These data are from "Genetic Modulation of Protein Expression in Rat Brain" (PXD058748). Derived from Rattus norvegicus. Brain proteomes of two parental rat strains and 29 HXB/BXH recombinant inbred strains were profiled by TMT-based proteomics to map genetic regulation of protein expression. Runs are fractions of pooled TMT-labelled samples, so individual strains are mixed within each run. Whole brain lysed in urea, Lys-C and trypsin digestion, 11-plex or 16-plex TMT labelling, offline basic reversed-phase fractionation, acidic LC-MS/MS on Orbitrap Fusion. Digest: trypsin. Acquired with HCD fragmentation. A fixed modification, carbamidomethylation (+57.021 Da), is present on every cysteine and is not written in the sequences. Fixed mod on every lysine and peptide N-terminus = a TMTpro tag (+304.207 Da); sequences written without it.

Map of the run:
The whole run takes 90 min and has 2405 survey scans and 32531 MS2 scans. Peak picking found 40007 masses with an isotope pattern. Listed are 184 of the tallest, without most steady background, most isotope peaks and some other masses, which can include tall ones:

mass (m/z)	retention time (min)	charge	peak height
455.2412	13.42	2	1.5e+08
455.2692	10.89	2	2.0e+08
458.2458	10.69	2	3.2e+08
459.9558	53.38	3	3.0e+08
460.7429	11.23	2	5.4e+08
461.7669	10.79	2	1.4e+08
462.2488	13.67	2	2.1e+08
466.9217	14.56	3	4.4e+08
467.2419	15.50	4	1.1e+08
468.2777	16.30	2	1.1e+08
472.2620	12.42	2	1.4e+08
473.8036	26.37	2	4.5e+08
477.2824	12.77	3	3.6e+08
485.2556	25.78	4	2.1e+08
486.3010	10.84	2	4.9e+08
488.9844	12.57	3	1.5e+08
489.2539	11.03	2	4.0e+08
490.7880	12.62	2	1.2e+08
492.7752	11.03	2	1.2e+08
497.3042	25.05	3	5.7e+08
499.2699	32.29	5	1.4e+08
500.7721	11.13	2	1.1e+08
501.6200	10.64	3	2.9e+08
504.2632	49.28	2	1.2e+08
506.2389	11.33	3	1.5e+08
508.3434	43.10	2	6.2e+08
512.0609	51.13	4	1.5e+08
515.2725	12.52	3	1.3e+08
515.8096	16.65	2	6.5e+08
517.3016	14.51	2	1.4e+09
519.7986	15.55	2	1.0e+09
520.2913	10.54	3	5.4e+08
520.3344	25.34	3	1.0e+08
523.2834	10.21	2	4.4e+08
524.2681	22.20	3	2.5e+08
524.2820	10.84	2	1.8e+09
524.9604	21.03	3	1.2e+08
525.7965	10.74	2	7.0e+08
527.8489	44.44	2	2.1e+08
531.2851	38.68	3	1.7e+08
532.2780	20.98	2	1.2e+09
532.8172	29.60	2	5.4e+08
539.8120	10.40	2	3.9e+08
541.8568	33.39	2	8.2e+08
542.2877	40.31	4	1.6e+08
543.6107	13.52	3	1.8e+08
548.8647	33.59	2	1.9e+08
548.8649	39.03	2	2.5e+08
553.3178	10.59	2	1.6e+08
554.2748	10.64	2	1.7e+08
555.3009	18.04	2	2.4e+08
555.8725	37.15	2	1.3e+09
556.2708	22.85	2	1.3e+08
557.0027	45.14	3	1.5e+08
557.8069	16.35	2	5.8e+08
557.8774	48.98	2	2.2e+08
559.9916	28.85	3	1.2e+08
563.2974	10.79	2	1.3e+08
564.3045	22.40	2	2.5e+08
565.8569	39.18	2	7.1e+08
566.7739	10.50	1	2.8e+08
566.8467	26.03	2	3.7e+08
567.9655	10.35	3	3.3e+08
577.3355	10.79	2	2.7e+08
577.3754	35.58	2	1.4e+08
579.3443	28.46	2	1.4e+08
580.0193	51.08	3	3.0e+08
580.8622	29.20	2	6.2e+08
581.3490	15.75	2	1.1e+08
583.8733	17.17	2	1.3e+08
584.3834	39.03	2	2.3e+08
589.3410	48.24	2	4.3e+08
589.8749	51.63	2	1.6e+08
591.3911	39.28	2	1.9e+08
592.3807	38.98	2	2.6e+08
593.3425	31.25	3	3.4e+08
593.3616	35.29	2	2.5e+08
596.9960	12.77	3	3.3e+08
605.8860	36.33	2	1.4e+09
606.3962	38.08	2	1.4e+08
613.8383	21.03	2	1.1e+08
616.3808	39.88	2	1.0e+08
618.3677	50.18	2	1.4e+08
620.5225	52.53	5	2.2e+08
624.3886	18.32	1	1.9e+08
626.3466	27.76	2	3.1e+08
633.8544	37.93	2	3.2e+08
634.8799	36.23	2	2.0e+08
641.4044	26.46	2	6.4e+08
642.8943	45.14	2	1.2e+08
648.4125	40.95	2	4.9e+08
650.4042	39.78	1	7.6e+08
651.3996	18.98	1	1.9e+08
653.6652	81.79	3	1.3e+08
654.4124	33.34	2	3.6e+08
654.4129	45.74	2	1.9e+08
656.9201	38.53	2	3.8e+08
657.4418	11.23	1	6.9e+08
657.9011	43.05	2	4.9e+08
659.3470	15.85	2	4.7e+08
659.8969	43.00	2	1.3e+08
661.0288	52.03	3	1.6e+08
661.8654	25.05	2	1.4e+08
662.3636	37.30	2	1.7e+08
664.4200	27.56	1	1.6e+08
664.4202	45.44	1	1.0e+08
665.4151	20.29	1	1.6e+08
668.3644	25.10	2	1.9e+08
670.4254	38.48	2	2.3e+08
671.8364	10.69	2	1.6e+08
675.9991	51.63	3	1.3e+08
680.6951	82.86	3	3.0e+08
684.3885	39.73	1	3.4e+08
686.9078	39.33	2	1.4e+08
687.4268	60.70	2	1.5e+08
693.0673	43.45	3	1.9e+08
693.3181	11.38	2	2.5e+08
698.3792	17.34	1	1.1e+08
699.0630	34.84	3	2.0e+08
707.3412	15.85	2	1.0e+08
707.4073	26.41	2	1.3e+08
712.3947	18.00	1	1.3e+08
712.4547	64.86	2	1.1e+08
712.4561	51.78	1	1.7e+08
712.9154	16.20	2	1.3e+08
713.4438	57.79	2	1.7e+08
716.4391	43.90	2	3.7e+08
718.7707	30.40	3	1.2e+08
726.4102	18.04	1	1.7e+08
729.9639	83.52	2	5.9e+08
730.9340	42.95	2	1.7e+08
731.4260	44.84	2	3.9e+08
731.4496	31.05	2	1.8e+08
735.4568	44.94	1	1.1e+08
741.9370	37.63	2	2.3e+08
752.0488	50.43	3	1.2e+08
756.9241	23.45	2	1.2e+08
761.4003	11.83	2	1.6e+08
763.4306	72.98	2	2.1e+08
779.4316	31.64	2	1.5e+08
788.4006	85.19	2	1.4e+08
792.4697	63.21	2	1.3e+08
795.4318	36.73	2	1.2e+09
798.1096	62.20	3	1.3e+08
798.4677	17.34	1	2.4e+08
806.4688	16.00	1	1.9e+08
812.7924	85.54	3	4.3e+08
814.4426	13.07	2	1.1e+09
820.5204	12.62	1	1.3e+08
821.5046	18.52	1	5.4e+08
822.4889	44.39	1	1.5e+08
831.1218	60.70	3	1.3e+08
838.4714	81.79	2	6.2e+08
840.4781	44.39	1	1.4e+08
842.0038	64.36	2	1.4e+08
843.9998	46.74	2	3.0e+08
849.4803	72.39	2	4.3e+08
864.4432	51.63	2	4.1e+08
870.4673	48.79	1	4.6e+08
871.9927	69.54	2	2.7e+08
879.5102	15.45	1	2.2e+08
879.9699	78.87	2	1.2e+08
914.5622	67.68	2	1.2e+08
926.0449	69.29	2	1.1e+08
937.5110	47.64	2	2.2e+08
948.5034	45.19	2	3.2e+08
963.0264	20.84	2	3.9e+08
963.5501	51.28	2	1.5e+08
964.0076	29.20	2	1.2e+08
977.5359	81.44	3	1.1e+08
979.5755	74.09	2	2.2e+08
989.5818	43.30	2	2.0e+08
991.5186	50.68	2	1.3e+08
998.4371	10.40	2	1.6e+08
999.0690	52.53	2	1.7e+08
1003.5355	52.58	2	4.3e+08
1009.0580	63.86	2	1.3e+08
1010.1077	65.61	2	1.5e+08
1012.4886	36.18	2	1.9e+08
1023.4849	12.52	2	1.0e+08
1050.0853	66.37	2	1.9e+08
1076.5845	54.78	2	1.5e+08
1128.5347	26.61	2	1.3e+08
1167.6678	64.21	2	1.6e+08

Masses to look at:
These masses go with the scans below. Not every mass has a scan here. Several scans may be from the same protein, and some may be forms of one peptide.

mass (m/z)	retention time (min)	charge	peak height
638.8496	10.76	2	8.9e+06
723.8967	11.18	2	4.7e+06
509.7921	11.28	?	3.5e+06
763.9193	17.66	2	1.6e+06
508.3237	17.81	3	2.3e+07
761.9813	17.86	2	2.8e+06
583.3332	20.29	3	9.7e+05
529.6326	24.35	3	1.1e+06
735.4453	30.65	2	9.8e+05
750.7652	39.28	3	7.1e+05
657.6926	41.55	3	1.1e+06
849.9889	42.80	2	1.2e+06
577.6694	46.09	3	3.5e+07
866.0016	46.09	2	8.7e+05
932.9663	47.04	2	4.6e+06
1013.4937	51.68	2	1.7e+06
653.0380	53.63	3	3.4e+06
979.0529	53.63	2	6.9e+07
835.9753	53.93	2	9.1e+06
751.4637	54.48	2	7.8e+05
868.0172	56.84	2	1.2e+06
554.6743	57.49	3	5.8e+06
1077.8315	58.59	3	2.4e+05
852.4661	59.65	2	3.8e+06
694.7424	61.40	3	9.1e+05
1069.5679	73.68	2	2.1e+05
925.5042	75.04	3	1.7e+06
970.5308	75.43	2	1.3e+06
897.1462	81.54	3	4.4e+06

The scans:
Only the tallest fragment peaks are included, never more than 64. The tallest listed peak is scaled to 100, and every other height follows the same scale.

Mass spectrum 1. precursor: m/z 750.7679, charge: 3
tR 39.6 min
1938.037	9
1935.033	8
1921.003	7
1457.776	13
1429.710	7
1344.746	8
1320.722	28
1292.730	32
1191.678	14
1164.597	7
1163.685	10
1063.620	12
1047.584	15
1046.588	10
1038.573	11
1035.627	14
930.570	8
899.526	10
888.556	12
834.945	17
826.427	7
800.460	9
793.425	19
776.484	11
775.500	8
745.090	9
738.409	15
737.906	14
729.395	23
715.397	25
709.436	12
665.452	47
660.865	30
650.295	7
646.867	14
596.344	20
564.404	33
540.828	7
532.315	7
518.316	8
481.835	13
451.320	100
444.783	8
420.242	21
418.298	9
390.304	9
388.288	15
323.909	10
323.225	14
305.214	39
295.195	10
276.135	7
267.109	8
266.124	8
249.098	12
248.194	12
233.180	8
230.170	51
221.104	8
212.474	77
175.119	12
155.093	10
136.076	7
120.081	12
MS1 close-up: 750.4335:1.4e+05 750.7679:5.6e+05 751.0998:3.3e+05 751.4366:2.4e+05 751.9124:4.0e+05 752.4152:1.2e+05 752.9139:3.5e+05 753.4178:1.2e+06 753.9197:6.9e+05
Call: LRENVFQEHQTLK (firm, 99%)
Protein: Src substrate cortactin (Cttn, Q66HL2)
Peak annotations: Imm-F (120.081); int EH-H2O (249.098); int HQ (266.124); int EH (267.109); int FQ (276.135); whole tag (305.214); a1 (390.304); b1 (418.298); y1 (451.320); b6^2 (532.315); y2 (564.404); b7^2 (596.344); b8^2 (660.865); y3 (665.452); b9^2 (729.395); precursor-NH3^3 (745.090); y4-H2O (775.500); y4-NH3 (776.484); b10^2 (793.425); b4-NH3 (800.460); b11-H2O^2 (834.945); b5-NH3 (899.526); y5 (930.570); a6 (1035.627); b6-NH3 (1046.588); b6 (1063.620); a7 (1163.685); b7 (1191.678); a8 (1292.730); b8 (1320.722); b9 (1457.776)

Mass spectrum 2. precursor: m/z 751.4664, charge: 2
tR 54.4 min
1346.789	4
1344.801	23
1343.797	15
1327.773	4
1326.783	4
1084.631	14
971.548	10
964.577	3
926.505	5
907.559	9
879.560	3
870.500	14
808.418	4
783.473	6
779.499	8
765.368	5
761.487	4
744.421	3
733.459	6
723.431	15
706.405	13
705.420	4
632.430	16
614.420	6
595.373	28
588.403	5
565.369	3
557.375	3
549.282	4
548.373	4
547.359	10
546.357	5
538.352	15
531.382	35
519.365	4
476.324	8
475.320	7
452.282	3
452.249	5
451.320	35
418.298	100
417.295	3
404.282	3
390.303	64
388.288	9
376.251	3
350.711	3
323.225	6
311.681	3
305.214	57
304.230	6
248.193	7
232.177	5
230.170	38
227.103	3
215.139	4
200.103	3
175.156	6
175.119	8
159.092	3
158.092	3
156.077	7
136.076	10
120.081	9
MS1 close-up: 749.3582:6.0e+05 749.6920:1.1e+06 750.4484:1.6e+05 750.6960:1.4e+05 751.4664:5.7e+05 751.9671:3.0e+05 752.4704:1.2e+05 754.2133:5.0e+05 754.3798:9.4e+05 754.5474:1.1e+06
Call: ILTFQGSK (firm, 99%)
Protein: Neuronal cell adhesion molecule (Nrcam, P97686)
Peak annotations: Imm-F (120.081); int LT (215.139); whole tag (305.214); a1 (390.303); b1 (418.298); y1 (451.320); b2 (531.382); y2 (538.352); y3 (595.373); b3-H2O (614.420); b3 (632.430); y4-H2O (705.420); y4-NH3 (706.405); y4 (723.431); b4-H2O (761.487); b4 (779.499); y5 (870.500); a5 (879.560); b5 (907.559); b6 (964.577); y6 (971.548); y7 (1084.631)

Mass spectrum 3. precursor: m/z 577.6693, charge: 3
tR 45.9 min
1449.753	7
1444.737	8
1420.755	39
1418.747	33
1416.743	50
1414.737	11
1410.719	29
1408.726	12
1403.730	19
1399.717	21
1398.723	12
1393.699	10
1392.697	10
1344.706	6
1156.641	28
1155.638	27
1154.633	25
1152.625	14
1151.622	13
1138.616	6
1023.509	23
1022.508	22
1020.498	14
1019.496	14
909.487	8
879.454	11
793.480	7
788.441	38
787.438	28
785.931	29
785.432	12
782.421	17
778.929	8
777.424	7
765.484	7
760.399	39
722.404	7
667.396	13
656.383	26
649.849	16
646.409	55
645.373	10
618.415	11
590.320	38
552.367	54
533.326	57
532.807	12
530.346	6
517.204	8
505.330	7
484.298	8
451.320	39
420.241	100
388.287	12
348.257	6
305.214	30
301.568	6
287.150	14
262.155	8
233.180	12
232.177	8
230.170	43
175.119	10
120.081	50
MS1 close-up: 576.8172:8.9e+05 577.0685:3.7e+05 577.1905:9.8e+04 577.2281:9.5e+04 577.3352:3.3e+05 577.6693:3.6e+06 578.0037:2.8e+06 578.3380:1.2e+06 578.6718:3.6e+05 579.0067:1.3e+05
Call: DLLFRDDTK (firm, 99%)
Protein: Serotransferrin (Tf, P12346)
Peak annotations: Imm-F (120.081); whole tag (305.214); b1 (420.241); y1 (451.320); a2 (505.330); int LLFR (530.346); b6^2 (532.807); b2 (533.326); y2 (552.367); b7^2 (590.320); a3 (618.415); b3 (646.409); y8^2 (656.383); y3 (667.396); a4 (765.484); y4 (782.421); b4 (793.480)

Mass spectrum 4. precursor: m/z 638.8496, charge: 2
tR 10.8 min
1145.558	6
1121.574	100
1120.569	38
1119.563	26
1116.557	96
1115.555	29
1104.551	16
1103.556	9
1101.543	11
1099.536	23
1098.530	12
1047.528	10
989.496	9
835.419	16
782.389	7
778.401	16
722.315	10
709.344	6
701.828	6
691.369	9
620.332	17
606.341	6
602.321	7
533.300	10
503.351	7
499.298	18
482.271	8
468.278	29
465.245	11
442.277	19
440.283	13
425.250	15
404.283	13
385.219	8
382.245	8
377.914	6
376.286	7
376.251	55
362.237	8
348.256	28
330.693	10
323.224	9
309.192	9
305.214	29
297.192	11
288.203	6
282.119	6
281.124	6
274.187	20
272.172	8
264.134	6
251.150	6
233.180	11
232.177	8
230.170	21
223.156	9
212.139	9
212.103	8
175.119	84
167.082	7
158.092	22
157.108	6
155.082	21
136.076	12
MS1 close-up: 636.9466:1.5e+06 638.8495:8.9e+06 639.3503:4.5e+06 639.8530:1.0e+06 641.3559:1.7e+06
Call: GGGGSASGPGLR (firm, 99%)
Protein: F-box protein 41 (Fbxo41, A0A0G2K9A9)
Peak annotations: y1-H2O (157.108); y1-NH3 (158.092); y1 (175.119); int GPG (212.103); y2 (288.203); whole tag (305.214); b1 (362.237); y4-NH3 (425.250); y4 (442.277); y5-NH3 (482.271); y5 (499.298); b4 (533.300); b5-H2O (602.321); b5 (620.332); b6 (691.369); b7 (778.401); b8 (835.419); b10 (989.496)

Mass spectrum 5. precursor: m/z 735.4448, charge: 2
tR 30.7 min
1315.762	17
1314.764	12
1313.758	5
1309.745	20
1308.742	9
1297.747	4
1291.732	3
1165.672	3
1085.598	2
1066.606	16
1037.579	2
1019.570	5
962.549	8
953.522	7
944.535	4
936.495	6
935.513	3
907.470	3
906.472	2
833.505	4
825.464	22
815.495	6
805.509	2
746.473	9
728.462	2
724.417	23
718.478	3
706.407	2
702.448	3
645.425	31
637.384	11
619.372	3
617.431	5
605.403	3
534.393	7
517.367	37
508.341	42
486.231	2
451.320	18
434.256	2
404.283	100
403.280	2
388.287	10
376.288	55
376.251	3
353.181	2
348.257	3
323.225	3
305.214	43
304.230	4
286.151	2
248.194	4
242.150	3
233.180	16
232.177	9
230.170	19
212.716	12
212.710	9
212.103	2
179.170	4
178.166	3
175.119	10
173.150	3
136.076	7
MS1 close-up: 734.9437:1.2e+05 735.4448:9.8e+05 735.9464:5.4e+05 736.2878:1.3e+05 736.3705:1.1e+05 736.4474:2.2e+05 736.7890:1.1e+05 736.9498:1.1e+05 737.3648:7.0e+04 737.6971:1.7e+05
Call: VSAIASEGK (fair, 75%)
Protein: Negative elongation factor complex member B (Nelfb, D4ACV0), if the peptide is right
Peak annotations: whole tag (305.214); a1 (376.288); b1 (404.283); y1 (451.320); y2 (508.341); y3-H2O (619.372); y3 (637.384); y4-H2O (706.407); a5 (718.478); y4 (724.417); b5-H2O (728.462); b5 (746.473); a6 (805.509); b6-H2O (815.495); b6 (833.505); b7-H2O (944.535); b7 (962.549); b8 (1019.570); y8 (1066.606)

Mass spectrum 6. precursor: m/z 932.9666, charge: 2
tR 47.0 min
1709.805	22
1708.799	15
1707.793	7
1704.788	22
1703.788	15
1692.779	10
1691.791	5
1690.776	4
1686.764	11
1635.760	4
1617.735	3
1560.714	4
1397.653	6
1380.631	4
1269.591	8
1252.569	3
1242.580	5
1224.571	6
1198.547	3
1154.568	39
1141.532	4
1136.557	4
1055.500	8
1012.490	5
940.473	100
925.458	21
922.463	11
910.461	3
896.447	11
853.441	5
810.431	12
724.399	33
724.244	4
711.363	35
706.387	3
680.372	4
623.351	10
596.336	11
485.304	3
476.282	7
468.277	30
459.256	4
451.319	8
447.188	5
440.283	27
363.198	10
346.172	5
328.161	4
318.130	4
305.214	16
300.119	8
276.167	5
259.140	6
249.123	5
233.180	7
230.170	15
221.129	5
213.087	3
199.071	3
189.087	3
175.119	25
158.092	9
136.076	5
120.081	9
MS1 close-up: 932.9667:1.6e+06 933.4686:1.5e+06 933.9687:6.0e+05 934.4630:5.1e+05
Call: YQDVDSETFISTR (firm, 99%)
Protein: Threonine synthase-like 1 (Thnsl1, E9PTK4)
Peak annotations: Imm-F (120.081); Imm-Y (136.076); y1-NH3 (158.092); y1 (175.119); int ST (189.087); int TF-CO (221.129); int TF (249.123); y2-NH3 (259.140); y2 (276.167); int SET-H2O (300.119); whole tag (305.214); int SET (318.130); y3-NH3 (346.172); y3 (363.198); a1 (440.283); y4-NH3 (459.256); b1 (468.277); y4 (476.282); b2 (596.336); y5 (623.351); y6-H2O (706.387); b3 (711.363); y6 (724.399); b4 (810.431); y7 (853.441); y8-H2O (922.463); b5 (925.458); y8 (940.473); b6 (1012.490); y9 (1055.500); y10-H2O (1136.557); b7 (1141.532); y10 (1154.568); b8-H2O (1224.571); b8 (1242.580); y11-NH3 (1252.569); y11 (1269.591); y12-NH3 (1380.631); y12 (1397.653)

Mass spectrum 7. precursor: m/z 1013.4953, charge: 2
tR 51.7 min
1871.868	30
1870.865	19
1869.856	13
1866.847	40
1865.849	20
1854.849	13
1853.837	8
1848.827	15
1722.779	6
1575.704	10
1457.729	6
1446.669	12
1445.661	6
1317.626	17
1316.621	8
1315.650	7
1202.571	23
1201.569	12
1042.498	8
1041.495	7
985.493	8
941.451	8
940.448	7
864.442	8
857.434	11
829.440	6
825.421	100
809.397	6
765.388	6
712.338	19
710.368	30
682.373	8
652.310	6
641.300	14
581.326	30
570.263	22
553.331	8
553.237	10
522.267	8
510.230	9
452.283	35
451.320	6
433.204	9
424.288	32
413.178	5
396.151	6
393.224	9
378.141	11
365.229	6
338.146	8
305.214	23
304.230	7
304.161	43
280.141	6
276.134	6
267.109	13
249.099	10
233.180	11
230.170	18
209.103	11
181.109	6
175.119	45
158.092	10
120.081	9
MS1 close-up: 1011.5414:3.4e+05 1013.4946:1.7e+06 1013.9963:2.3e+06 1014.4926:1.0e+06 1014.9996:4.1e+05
Call: FEEFQTDLAAHEER (firm, 99%)
Protein: Spectrin alpha chain, non-erythrocytic 1 (Sptan1, P16086)
Peak annotations: Imm-F (120.081); y1-NH3 (158.092); y1 (175.119); int AH-CO (181.109); int AH (209.103); int HE-H2O (249.099); int HE (267.109); int FQ (276.134); int AAH (280.141); y2 (304.161); whole tag (305.214); int AHE (338.146); int HEE-H2O (378.141); int LAAH (393.224); int HEE (396.151); a1 (424.288); y3 (433.204); b1 (452.283); y4-NH3 (553.237); a2 (553.331); y4 (570.263); b2 (581.326); y5 (641.300); a3 (682.373); b3 (710.368); y6 (712.338); y7 (825.421); a4 (829.440); b4 (857.434); y8 (940.448); y8 iso1 (941.451); b5 (985.493); y9 (1041.495); y9 iso1 (1042.498); b7 (1201.569); y11 (1316.621); y12 (1445.661)

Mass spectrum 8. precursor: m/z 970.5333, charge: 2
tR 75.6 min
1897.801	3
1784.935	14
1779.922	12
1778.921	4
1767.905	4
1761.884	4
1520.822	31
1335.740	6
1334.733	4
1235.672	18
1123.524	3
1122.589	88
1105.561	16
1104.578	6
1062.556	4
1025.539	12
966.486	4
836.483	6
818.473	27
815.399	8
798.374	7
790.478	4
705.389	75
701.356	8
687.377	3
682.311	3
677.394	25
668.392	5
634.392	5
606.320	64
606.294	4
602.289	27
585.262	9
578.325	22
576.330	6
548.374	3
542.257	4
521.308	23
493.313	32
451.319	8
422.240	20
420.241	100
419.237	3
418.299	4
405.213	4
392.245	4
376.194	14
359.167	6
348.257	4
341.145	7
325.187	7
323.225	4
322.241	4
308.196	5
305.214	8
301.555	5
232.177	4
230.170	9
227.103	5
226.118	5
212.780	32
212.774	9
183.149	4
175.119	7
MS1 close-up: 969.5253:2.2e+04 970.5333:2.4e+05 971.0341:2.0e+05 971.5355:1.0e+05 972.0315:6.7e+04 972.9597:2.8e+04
Call: DWVIPPINVPENSR (firm, 99%)
Protein: Cadherin-4 (Cdh4, A0A0G2K728)
Peak annotations: y1 (175.119); int PE (227.103); whole tag (305.214); int IPP (308.196); int PIN (325.187); int PEN (341.145); y3-NH3 (359.167); y3 (376.194); a1 (392.245); b1 (420.241); int PPIN (422.240); int PPINV (521.308); a2 (578.325); y5-NH3 (585.262); y5 (602.289); b2 (606.320); a3 (677.394); b3-H2O (687.377); y6 (701.356); b3 (705.389); a4 (790.478); y7-NH3 (798.374); y7 (815.399); b4 (818.473); y9 (1025.539); y10-H2O (1104.578); y10-NH3 (1105.561); y10 (1122.589); y11 (1235.672); y12 (1334.733); y12 iso1 (1335.740); y13 (1520.822)

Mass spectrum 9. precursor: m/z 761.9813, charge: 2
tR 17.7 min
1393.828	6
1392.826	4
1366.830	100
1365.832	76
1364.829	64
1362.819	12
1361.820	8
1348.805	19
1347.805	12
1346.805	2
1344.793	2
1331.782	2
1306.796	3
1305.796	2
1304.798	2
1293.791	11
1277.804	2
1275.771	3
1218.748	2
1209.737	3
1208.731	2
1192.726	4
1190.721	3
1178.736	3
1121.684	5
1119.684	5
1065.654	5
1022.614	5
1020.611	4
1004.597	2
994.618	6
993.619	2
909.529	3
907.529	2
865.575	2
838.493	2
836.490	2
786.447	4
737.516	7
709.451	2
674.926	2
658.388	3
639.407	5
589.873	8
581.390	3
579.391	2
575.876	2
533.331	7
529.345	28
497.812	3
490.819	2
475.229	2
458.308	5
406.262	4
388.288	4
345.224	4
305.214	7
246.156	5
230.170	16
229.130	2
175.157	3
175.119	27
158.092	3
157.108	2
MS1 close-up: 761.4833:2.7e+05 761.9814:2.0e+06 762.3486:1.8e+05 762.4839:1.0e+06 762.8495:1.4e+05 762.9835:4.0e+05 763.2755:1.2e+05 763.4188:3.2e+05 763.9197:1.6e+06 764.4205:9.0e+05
Call: KQEALVAR (firm, 99%)
Protein: Spectrin alpha chain, non-erythrocytic 1 (Sptan1, P16086)
Peak annotations: y1-H2O (157.108); y1-NH3 (158.092); y1 (175.119); y2-NH3 (229.130); y2 (246.156); whole tag (305.214); y3 (345.224); y4 (458.308); y5 (529.345); b4^2 (533.331); b5^2 (589.873); b6^2 (639.407); y6 (658.388); b7^2 (674.926); b1 (737.516); y7 (786.447); b2 (865.575); b3 (994.618); b4 (1065.654); b5 (1178.736); b6 (1277.804)

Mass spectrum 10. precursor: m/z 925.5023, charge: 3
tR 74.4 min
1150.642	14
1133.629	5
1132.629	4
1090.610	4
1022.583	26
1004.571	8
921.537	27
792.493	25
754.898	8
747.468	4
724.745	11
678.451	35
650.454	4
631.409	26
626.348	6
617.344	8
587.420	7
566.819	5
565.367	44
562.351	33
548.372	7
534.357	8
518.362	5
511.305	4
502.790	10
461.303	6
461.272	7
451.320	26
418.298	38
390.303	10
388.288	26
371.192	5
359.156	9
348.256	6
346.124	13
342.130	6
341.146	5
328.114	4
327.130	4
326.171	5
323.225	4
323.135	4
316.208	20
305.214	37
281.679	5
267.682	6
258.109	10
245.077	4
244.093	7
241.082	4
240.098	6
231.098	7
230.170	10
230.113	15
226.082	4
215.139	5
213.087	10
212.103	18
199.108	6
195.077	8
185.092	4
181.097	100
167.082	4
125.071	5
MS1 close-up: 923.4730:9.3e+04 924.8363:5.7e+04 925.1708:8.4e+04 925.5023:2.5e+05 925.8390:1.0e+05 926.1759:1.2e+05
Call: LFLNETQTQEITEDIPM[+15.9949]K (good, 90%)
Protein: Isoleucine--tRNA ligase, cytoplasmic (Iars1, F1LS86)
Peak annotations: whole tag (305.214); int DIP (326.171); int TED-H2O (328.114); int ETQ-H2O (341.146); int TED (346.124); int ETQ (359.156); int QEI (371.192); a1 (390.303); b1 (418.298); y1 (451.320); y2-CH4SO (534.357); b2 (565.367); y3-CH4SO (631.409); a3 (650.454); b3 (678.451); b4 (792.493); b5 (921.537); b6-H2O (1004.571); b6 (1022.583); b7-H2O (1132.629); b7-H2O iso1 (1133.629); b7 (1150.642)

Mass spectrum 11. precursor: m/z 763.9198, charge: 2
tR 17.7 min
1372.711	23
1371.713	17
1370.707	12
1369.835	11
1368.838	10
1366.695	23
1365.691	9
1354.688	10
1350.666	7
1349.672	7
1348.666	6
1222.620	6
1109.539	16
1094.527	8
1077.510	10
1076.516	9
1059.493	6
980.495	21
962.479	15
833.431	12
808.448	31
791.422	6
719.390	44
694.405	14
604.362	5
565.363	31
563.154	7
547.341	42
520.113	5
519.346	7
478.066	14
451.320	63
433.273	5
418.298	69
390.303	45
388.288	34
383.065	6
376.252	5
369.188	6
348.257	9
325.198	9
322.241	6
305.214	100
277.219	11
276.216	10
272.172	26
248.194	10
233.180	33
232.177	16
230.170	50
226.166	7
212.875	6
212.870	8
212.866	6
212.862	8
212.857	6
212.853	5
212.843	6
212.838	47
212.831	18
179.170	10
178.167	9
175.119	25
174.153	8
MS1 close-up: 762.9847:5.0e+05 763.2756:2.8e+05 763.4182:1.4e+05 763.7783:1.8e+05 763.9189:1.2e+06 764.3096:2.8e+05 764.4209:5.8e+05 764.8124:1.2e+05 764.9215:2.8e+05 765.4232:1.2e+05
Call: IEGDNENK (firm, 99%)
Protein: RNA-binding protein FXR1 (Fxr1, Q5XI81)
Peak annotations: whole tag (305.214); a1 (390.303); b1 (418.298); y1 (451.320); a2 (519.346); b2 (547.341); y2 (565.363); b3 (604.362); y3 (694.405); b4 (719.390); y4-NH3 (791.422); y4 (808.448); b5 (833.431); b6 (962.479); y6 (980.495); b7-NH3 (1059.493); b7 (1076.516); b7 iso1 (1077.510); y7 (1109.539)

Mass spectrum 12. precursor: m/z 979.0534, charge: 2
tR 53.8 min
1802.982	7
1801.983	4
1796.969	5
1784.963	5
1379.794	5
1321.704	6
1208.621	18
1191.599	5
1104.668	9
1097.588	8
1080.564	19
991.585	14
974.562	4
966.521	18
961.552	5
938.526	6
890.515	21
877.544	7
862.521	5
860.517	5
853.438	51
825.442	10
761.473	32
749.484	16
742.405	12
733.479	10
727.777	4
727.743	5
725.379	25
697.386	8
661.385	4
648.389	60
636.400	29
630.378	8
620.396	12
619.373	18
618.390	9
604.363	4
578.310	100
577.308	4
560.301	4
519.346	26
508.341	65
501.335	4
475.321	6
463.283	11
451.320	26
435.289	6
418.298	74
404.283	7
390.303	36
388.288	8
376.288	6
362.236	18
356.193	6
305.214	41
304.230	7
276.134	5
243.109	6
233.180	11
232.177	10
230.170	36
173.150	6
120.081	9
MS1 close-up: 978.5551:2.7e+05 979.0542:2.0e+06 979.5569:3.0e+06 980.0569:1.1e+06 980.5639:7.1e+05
Call: GTDFQLNQLQGK (firm, 99%)
Protein: Serotransferrin (Tf, P12346)
Peak annotations: Imm-F (120.081); int NQ (243.109); int FQ (276.134); whole tag (305.214); int QLN (356.193); b1 (362.236); a2 (435.289); y1 (451.320); b2 (463.283); y2 (508.341); b3-H2O (560.301); b3 (578.310); y3-H2O (618.390); y3-NH3 (619.373); y3 (636.400); a4 (697.386); b4 (725.379); y4 (749.484); a5 (825.442); b5 (853.438); y5-NH3 (860.517); y5 (877.544); a6 (938.526); b6 (966.521); y6-NH3 (974.562); y6 (991.585); b7 (1080.564); y7 (1104.668); b8-NH3 (1191.599); b8 (1208.621); b9 (1321.704); y9 (1379.794)

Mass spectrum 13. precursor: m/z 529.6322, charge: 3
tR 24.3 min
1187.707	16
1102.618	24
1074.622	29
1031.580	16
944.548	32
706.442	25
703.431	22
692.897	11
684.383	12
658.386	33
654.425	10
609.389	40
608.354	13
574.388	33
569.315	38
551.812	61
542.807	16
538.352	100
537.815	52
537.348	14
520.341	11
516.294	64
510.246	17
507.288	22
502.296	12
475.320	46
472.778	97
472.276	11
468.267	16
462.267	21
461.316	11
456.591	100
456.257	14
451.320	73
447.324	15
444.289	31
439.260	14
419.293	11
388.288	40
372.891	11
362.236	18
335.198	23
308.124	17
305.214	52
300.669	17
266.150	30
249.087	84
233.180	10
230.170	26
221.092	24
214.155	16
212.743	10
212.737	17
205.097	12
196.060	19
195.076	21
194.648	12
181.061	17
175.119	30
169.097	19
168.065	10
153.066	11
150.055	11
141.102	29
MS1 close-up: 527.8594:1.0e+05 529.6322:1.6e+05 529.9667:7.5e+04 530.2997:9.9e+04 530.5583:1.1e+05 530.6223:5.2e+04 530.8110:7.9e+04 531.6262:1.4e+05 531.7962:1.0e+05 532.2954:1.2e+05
Call: GIVEESVTGVHR (good, 90%)
Protein: S-adenosylhomocysteine hydrolase-like protein 1 (Ahcyl1, B5DFN2)
Peak annotations: y1 (175.119); whole tag (305.214); b1 (362.236); a2 (447.324); y4 (468.267); b2 (475.320); y5 (569.315); b3 (574.388); b4 (703.431)

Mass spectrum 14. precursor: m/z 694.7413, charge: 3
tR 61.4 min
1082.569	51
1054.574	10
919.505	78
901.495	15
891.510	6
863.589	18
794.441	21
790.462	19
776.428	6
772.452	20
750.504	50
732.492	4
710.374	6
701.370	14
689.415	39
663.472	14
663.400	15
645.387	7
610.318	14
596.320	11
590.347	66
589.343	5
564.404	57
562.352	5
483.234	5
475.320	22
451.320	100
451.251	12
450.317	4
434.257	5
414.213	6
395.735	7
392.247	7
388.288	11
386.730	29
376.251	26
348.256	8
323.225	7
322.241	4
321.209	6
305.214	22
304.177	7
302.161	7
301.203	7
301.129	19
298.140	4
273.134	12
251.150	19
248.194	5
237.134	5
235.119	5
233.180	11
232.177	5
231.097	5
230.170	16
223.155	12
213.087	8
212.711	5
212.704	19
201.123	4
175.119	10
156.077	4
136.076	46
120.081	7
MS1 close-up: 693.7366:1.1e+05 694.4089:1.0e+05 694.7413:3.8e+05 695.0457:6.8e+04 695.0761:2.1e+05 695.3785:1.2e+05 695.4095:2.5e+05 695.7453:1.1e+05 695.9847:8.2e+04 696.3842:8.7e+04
Call: AVDVTEYHLSVIK (firm, 99%)
Protein: Synaptotagmin-12 (Syt12, P97610)
Peak annotations: Imm-Y (136.076); int VT (201.123); int TE-H2O (213.087); int HL-CO (223.155); int TE (231.097); int HL (251.150); int YH-CO (273.134); int YH (301.129); whole tag (305.214); a1 (348.256); b1 (376.251); int YHL (414.213); y1 (451.320); b2 (475.320); a3 (562.352); y2 (564.404); b3 (590.347); b8^2 (610.318); y3 (663.472); b4 (689.415); b10-H2O^2 (701.370); b10^2 (710.374); y4-H2O (732.492); y4 (750.504); b5-H2O (772.452); b5 (790.462); y5 (863.589); a6 (891.510); b6-H2O (901.495); b6 (919.505); a7 (1054.574); b7 (1082.569)

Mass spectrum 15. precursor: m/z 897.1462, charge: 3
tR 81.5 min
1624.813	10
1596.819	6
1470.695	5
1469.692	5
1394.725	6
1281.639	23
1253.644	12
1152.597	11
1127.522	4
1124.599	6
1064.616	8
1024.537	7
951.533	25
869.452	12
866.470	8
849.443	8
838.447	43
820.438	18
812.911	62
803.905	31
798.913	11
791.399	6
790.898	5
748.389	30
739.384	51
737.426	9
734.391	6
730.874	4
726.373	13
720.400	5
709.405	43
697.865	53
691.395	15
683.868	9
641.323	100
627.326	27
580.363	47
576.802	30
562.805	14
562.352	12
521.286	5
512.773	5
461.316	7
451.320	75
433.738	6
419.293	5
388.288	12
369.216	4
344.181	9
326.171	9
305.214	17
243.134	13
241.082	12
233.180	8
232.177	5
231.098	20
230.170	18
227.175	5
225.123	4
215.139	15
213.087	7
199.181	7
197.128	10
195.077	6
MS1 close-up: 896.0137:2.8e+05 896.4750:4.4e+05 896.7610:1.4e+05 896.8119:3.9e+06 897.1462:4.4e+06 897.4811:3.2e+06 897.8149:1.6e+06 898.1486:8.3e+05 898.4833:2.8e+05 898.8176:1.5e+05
Call: RFEETGQELTELLEEEK at M+1 (good, 90%)
Peak annotations: int LT-H2O (197.128); int LL-CO (199.181); int ET-H2O (213.087); int LT (215.139); int EL-H2O (225.123); int LL (227.175); int ET (231.098); int EL (243.134); whole tag (305.214); int ELT-H2O (326.171); int ELT (344.181); b3^2 (369.216); b4^2 (433.738); y1 (451.320); b1 (461.316); b6^2 (512.773); y2-H2O (562.352); b7^2 (576.802); y2 (580.363); b8^2 (641.323); y3-H2O (691.395); b9^2 (697.865); y3 (709.405); b3-NH3 (720.400); b3 (737.426); b10-H2O^2 (739.384); b10^2 (748.389); b11-H2O^2 (803.905); b11^2 (812.911); y4-H2O (820.438); y4 (838.447); b4-NH3 (849.443); b4 (866.470); b12^2 (869.452); y5 (951.533); b6 (1024.537); y6 (1064.616); a7 (1124.599); b7 (1152.597); a8 (1253.644); b8 (1281.639); b9 (1394.725); a11 (1596.819); b11 (1624.813)

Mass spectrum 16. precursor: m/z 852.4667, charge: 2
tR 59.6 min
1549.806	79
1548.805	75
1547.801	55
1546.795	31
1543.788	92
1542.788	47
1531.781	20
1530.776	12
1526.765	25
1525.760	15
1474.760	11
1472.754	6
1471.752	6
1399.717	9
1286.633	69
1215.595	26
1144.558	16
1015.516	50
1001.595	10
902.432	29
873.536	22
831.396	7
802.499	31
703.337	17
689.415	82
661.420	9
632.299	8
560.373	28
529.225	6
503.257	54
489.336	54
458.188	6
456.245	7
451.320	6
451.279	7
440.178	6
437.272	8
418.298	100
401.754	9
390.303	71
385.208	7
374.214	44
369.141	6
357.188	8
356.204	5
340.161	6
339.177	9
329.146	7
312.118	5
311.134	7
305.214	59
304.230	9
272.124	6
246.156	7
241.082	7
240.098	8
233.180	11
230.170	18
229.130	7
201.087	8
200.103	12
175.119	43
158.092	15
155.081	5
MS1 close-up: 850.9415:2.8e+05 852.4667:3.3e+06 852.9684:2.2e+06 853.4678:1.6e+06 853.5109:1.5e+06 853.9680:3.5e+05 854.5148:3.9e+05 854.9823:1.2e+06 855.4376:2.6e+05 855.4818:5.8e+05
Call: IAAEIAQAEEQAR (firm, 99%)
Protein: SWI/SNF-related matrix-associated actin-dependent regulator of chromatin subfamily E member 1 (Smarce1, Q56A18)
Peak annotations: y1-NH3 (158.092); y1 (175.119); int AQ (200.103); int AE (201.087); y2-NH3 (229.130); y2 (246.156); int AAE (272.124); whole tag (305.214); int QAE-H2O (311.134); int QAE (329.146); y3-H2O (356.204); y3-NH3 (357.188); y3 (374.214); int AAEI (385.208); a1 (390.303); b1 (418.298); int QAEE (458.188); b2 (489.336); y4 (503.257); b3 (560.373); y5 (632.299); a4 (661.420); b4 (689.415); y6 (703.337); b5 (802.499); y7 (831.396); b6 (873.536); y8 (902.432); b7 (1001.595); y9 (1015.516); y10 (1144.558); y11 (1215.595); y12 (1286.633)

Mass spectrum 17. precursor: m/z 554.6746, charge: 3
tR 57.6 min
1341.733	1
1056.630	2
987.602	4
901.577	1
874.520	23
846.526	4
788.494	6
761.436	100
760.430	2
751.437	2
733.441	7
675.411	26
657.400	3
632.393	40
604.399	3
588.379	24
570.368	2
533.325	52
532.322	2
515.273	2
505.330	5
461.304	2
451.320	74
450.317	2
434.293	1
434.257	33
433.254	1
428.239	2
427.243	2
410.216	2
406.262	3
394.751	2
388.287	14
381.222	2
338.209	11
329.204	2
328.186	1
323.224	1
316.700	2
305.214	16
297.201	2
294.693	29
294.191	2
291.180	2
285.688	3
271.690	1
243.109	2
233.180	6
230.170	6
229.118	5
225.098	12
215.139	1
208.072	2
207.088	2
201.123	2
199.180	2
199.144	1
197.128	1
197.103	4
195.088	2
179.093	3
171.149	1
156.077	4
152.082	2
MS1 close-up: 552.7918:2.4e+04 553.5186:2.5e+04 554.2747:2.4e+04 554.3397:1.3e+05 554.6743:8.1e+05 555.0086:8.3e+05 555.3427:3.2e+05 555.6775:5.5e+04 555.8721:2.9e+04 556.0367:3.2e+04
Call: EVVEILSHK (firm, 99%)
Protein: Delphilin (Grid2ip, A0A8I6A1R4)
Peak annotations: int VV-CO (171.149); int SH-CO (197.103); int VV (199.144); int LS (201.123); int SH-H2O (207.088); int SH (225.098); int VE (229.118); y2^2 (294.693); whole tag (305.214); int VVE (328.186); y3-H2O^2 (329.204); y3^2 (338.209); y4^2 (394.751); a1 (406.262); b1 (434.257); y1-NH3 (434.293); y1 (451.320); a2 (505.330); b2 (533.325); y2-H2O (570.368); y2 (588.379); a3 (604.399); b3 (632.393); y3-H2O (657.400); y3 (675.411); a4 (733.441); b4 (761.436); y4 (788.494); a5 (846.526); b5 (874.520); y5 (901.577); b6 (987.602); b7-H2O (1056.630)

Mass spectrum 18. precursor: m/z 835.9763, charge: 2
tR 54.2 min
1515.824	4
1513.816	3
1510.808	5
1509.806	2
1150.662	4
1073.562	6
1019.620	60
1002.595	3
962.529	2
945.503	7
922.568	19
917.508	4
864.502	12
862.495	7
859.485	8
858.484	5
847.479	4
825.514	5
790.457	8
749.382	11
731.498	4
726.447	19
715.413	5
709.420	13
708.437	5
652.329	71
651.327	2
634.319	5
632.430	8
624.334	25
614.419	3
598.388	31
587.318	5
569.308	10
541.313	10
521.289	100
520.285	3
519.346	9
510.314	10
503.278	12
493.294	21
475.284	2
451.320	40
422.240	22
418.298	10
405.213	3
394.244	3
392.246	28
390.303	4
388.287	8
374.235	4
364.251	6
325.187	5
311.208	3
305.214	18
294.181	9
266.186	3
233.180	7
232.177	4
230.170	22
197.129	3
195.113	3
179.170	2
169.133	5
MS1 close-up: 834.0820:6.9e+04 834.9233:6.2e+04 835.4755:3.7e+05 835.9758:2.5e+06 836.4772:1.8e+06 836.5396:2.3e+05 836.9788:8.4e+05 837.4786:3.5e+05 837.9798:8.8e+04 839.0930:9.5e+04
Call: SEMPPVQFK (firm, 99%)
Protein: Rap1 GTPase-GDP dissociation stimulator 1 (Rap1gds1, A0A0G2K1D2)
Peak annotations: int PV-CO (169.133); int PP (195.113); int PV (197.129); int PPV (294.181); whole tag (305.214); int PVQ (325.187); a1 (364.251); b1 (392.246); int PPVQ (422.240); y1 (451.320); a2 (493.294); b2-H2O (503.278); y6^2 (510.314); b2 (521.289); int PPVQF (569.308); y2 (598.388); a3 (624.334); b3-H2O (634.319); b3 (652.329); y3-H2O (708.437); y3-NH3 (709.420); y3 (726.447); b4 (749.382); y4 (825.514); a6 (917.508); y5 (922.568); b6 (945.503); y6-NH3 (1002.595); y6 (1019.620); b7 (1073.562); y7 (1150.662)

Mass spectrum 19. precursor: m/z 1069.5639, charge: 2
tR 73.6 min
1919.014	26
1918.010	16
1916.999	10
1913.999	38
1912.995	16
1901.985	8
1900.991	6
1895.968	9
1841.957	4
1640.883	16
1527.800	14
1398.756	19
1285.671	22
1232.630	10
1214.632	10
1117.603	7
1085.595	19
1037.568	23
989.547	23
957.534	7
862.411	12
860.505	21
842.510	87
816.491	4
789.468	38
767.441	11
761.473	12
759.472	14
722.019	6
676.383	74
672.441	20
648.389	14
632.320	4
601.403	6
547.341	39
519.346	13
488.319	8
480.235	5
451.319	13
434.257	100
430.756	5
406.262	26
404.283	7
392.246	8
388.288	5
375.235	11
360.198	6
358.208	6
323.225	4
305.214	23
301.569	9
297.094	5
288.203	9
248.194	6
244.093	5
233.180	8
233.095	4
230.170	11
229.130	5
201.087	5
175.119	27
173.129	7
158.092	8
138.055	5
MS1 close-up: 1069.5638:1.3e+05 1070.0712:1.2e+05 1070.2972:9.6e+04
Call: EIEIAEQDM[+15.9949]SALISLR (good, 90%)
Protein: S-adenosylhomocysteine hydrolase-like protein 1 (Ahcyl1, B5DFN2)
Peak annotations: y1-NH3 (158.092); y1 (175.119); int AE (201.087); int QD (244.093); y2 (288.203); whole tag (305.214); y3-NH3 (358.208); y3 (375.235); a1 (406.262); b1 (434.257); y4 (488.319); a2 (519.346); b2 (547.341); y5 (601.403); a3 (648.389); y6 (672.441); b3 (676.383); y7 (759.472); a4 (761.473); b4 (789.468); y8-CH4SO (842.510); b5 (860.505); y9-CH4SO (957.534); b6 (989.547); precursor-CH4SO^2 (1037.568); y10-CH4SO (1085.595); b7 (1117.603); b8-H2O (1214.632); b8 (1232.630); y12-CH4SO (1285.671); y13-CH4SO (1398.756); y14-CH4SO (1527.800); y15-CH4SO (1640.883)

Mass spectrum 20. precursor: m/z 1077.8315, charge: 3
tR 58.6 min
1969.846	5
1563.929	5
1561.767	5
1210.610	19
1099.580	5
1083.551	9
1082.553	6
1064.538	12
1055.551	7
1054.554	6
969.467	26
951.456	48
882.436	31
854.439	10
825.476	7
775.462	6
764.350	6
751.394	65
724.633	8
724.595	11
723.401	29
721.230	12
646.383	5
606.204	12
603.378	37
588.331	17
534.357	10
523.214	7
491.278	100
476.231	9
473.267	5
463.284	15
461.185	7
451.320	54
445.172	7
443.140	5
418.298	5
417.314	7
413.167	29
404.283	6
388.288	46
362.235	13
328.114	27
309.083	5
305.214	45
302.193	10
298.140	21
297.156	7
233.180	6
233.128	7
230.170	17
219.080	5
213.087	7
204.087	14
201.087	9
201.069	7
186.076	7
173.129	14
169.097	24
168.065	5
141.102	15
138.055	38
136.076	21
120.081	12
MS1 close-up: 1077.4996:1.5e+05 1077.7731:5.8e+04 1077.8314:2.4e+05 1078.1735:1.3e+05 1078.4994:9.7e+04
Call: GEPYMSIQPAEDPDDYDDGFSM[+15.9949]K (good, 90%)
Protein: SWI/SNF-related matrix-associated actin-dependent regulator of chromatin subfamily E member 1 (Smarce1, Q56A18)
Peak annotations: Imm-F (120.081); Imm-Y (136.076); int PA-CO (141.102); int PA (169.097); int MS-H2O (201.069); int AE (201.087); int DP (213.087); int MS (219.080); int QPA (297.156); int PAE (298.140); whole tag (305.214); int DPD (328.114); b1 (362.235); int PAED (413.167); int DPDD (443.140); y1 (451.320); a2 (463.284); b2-H2O (473.267); b2 (491.278); y2-CH4SO (534.357); b3 (588.331); int PDDYD (606.204); int PDDYDD (721.230); a4 (723.401); b4 (751.394); y5-CH4SO (825.476); a5 (854.439); b5 (882.436); b6-H2O (951.456); b6 (969.467); a7 (1054.554); a7 iso1 (1055.551); b7-H2O (1064.538); b7 (1082.553); b8 (1210.610)

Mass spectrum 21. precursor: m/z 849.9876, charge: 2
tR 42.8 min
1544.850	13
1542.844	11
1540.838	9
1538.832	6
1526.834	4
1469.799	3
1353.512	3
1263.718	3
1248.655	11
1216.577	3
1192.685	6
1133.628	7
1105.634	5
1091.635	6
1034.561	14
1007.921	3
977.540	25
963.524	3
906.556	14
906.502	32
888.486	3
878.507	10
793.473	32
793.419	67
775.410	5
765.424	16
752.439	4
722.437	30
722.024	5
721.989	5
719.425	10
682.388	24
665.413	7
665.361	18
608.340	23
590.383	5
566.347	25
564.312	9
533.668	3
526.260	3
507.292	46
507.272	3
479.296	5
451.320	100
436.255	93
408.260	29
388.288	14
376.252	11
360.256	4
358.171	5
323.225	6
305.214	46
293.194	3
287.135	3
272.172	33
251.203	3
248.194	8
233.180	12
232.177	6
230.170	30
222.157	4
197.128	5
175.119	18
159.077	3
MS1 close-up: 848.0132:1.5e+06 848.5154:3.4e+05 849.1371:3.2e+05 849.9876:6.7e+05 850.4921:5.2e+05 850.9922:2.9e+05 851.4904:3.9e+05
Call: MATGQIAGVDK (firm, 99%)
Protein: Echinoderm microtubule-associated protein-like 4 (Eml4, A0A0G2K2Z0)
Peak annotations: int TG (159.077); int TGQ (287.135); whole tag (305.214); int ATGQ (358.171); a1 (408.260); b1 (436.255); y1 (451.320); a2 (479.296); b2 (507.292); y2 (566.347); b3 (608.340); b4 (665.361); y3 (665.413); y4 (722.437); a5 (765.424); b5-H2O (775.410); b5 (793.419); y5 (793.473); a6 (878.507); b6-H2O (888.486); b6 (906.502); y6 (906.556); b7 (977.540); b8 (1034.561); y8 (1091.635); a9 (1105.634); b9 (1133.628); y9 (1192.685); b10 (1248.655); y10 (1263.718)

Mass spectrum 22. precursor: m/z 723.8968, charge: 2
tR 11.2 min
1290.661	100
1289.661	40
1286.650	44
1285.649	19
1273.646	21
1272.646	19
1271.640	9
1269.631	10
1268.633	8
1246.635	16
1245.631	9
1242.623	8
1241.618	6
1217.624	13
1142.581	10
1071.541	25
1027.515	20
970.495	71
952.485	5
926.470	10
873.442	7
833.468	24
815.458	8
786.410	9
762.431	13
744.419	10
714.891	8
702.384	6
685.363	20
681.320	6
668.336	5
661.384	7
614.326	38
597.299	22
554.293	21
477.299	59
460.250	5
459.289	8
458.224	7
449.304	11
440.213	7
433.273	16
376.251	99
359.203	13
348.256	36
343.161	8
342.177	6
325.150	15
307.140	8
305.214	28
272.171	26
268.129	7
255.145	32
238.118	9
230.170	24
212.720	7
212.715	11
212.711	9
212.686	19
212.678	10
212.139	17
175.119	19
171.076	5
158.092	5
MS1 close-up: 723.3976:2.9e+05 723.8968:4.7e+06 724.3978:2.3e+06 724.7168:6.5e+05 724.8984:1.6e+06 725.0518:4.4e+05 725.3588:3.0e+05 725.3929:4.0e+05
Call: ATPSTAPGTSPR (firm, 99%)
Protein: Arf-GAP with GTPase, ANK repeat and PH domain-containing protein 3 (Agap3, A0A0G2K2D4)
Peak annotations: y1-NH3 (158.092); y1 (175.119); y2-NH3 (255.145); y2 (272.171); whole tag (305.214); y3-NH3 (342.177); int PGTS (343.161); a1 (348.256); y3 (359.203); b1 (376.251); int PGTSP (440.213); a2 (449.304); b2-H2O (459.289); y4 (460.250); b2 (477.299); y6-NH3 (597.299); y6 (614.326); b4 (661.384); y7-NH3 (668.336); y7 (685.363); precursor-H2O^2 (714.891); b5-H2O (744.419); b5 (762.431); y8 (786.410); b6-H2O (815.458); b6 (833.468); y9 (873.442); y10-H2O (952.485); y10 (970.495); y11 (1071.541)

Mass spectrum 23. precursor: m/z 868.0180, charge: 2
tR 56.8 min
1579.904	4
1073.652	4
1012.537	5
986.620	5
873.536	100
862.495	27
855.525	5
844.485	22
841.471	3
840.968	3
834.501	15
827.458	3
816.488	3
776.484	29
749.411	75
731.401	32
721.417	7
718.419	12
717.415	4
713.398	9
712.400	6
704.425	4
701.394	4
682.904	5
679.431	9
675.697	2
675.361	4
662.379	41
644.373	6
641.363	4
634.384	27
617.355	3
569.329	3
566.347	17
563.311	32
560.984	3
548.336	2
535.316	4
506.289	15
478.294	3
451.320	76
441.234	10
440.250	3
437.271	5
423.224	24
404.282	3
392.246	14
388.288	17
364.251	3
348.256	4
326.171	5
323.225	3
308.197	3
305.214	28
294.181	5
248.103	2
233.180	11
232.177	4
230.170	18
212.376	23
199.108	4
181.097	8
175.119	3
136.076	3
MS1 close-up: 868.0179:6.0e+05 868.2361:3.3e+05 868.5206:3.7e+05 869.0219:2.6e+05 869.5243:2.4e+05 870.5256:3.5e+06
Call: SNGVSLPPLDK (firm, 99%)
Protein: RCG45495, isoform CRA_a (Golga2, A6JU51)
Peak annotations: whole tag (305.214); int LPP (308.197); int PLD (326.171); a1 (364.251); b1 (392.246); int PPLD (423.224); y5^2 (437.271); y1 (451.320); a2 (478.294); b2 (506.289); a3 (535.316); y2-H2O (548.336); b3 (563.311); y2 (566.347); a4 (634.384); b4-H2O (644.373); b4 (662.379); y3 (679.431); a5 (721.417); b5-H2O (731.401); b5 (749.411); y4 (776.484); a6 (834.501); b6-H2O (844.485); y5-H2O (855.525); b6 (862.495); y5 (873.536); y6 (986.620); y7 (1073.652)

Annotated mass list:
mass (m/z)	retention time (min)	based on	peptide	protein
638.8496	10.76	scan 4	GGGGSASGPGLR	Fbxo41
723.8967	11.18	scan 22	ATPSTAPGTSPR	Agap3
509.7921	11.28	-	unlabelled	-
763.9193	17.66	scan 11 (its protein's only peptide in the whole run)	IEGDNENK	Fxr1 (rests on one peptide)
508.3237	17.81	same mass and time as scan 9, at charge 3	KQEALVAR	Sptan1
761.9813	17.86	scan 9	KQEALVAR	Sptan1
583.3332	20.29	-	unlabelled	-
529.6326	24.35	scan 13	GIVEESVTGVHR	Ahcyl1
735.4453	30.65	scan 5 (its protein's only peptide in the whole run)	VSAIASEGK (uncertain)	Nelfb, if the peptide is right (rests on one peptide)
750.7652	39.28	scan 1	LRENVFQEHQTLK	Cttn
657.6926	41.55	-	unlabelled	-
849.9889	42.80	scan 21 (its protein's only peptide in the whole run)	MATGQIAGVDK	Eml4 (rests on one peptide)
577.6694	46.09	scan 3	DLLFRDDTK	Tf
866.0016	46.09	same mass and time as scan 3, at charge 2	DLLFRDDTK	Tf
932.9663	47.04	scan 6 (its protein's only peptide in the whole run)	YQDVDSETFISTR	Thnsl1 (rests on one peptide)
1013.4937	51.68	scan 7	FEEFQTDLAAHEER	Sptan1
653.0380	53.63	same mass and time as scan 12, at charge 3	GTDFQLNQLQGK	Tf
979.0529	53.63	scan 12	GTDFQLNQLQGK	Tf
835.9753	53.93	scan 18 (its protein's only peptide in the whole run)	SEMPPVQFK	Rap1gds1 (rests on one peptide)
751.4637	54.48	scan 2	ILTFQGSK	Nrcam
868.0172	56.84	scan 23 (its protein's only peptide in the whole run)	SNGVSLPPLDK	Golga2 (rests on one peptide)
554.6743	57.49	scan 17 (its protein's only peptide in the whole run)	EVVEILSHK	Grid2ip (rests on one peptide)
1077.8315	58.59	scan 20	GEPYMSIQPAEDPDDYDDGFSM[+15.9949]K	Smarce1
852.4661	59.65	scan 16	IAAEIAQAEEQAR	Smarce1
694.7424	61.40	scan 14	AVDVTEYHLSVIK	Syt12
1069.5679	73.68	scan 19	EIEIAEQDM[+15.9949]SALISLR	Ahcyl1
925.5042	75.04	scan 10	LFLNETQTQEITEDIPM[+15.9949]K	Iars1
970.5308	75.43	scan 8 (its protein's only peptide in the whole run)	DWVIPPINVPENSR	Cdh4 (rests on one peptide)
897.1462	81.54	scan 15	RFEETGQELTELLEEEK at M+1	-

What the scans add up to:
- Scans 3 and 12: 2 peptides of Serotransferrin (Tf, P12346). These scans cover residues 123-134 and 647-655 of its 698 residues.
- Scans 7 and 9: 2 peptides of Spectrin alpha chain, non-erythrocytic 1 (Sptan1, P16086). These scans cover residues 191-204 and 758-765 of its 2472 residues.
- Scans 13 and 19: 2 peptides of S-adenosylhomocysteine hydrolase-like protein 1 (Ahcyl1, B5DFN2). These scans cover residues 72-87 and 203-214 of its 483 residues.
- Scans 16 and 20: 2 peptides of SWI/SNF-related matrix-associated actin-dependent regulator of chromatin subfamily E member 1 (Smarce1, Q56A18). These scans cover residues 132-154 and 250-262 of its 376 residues.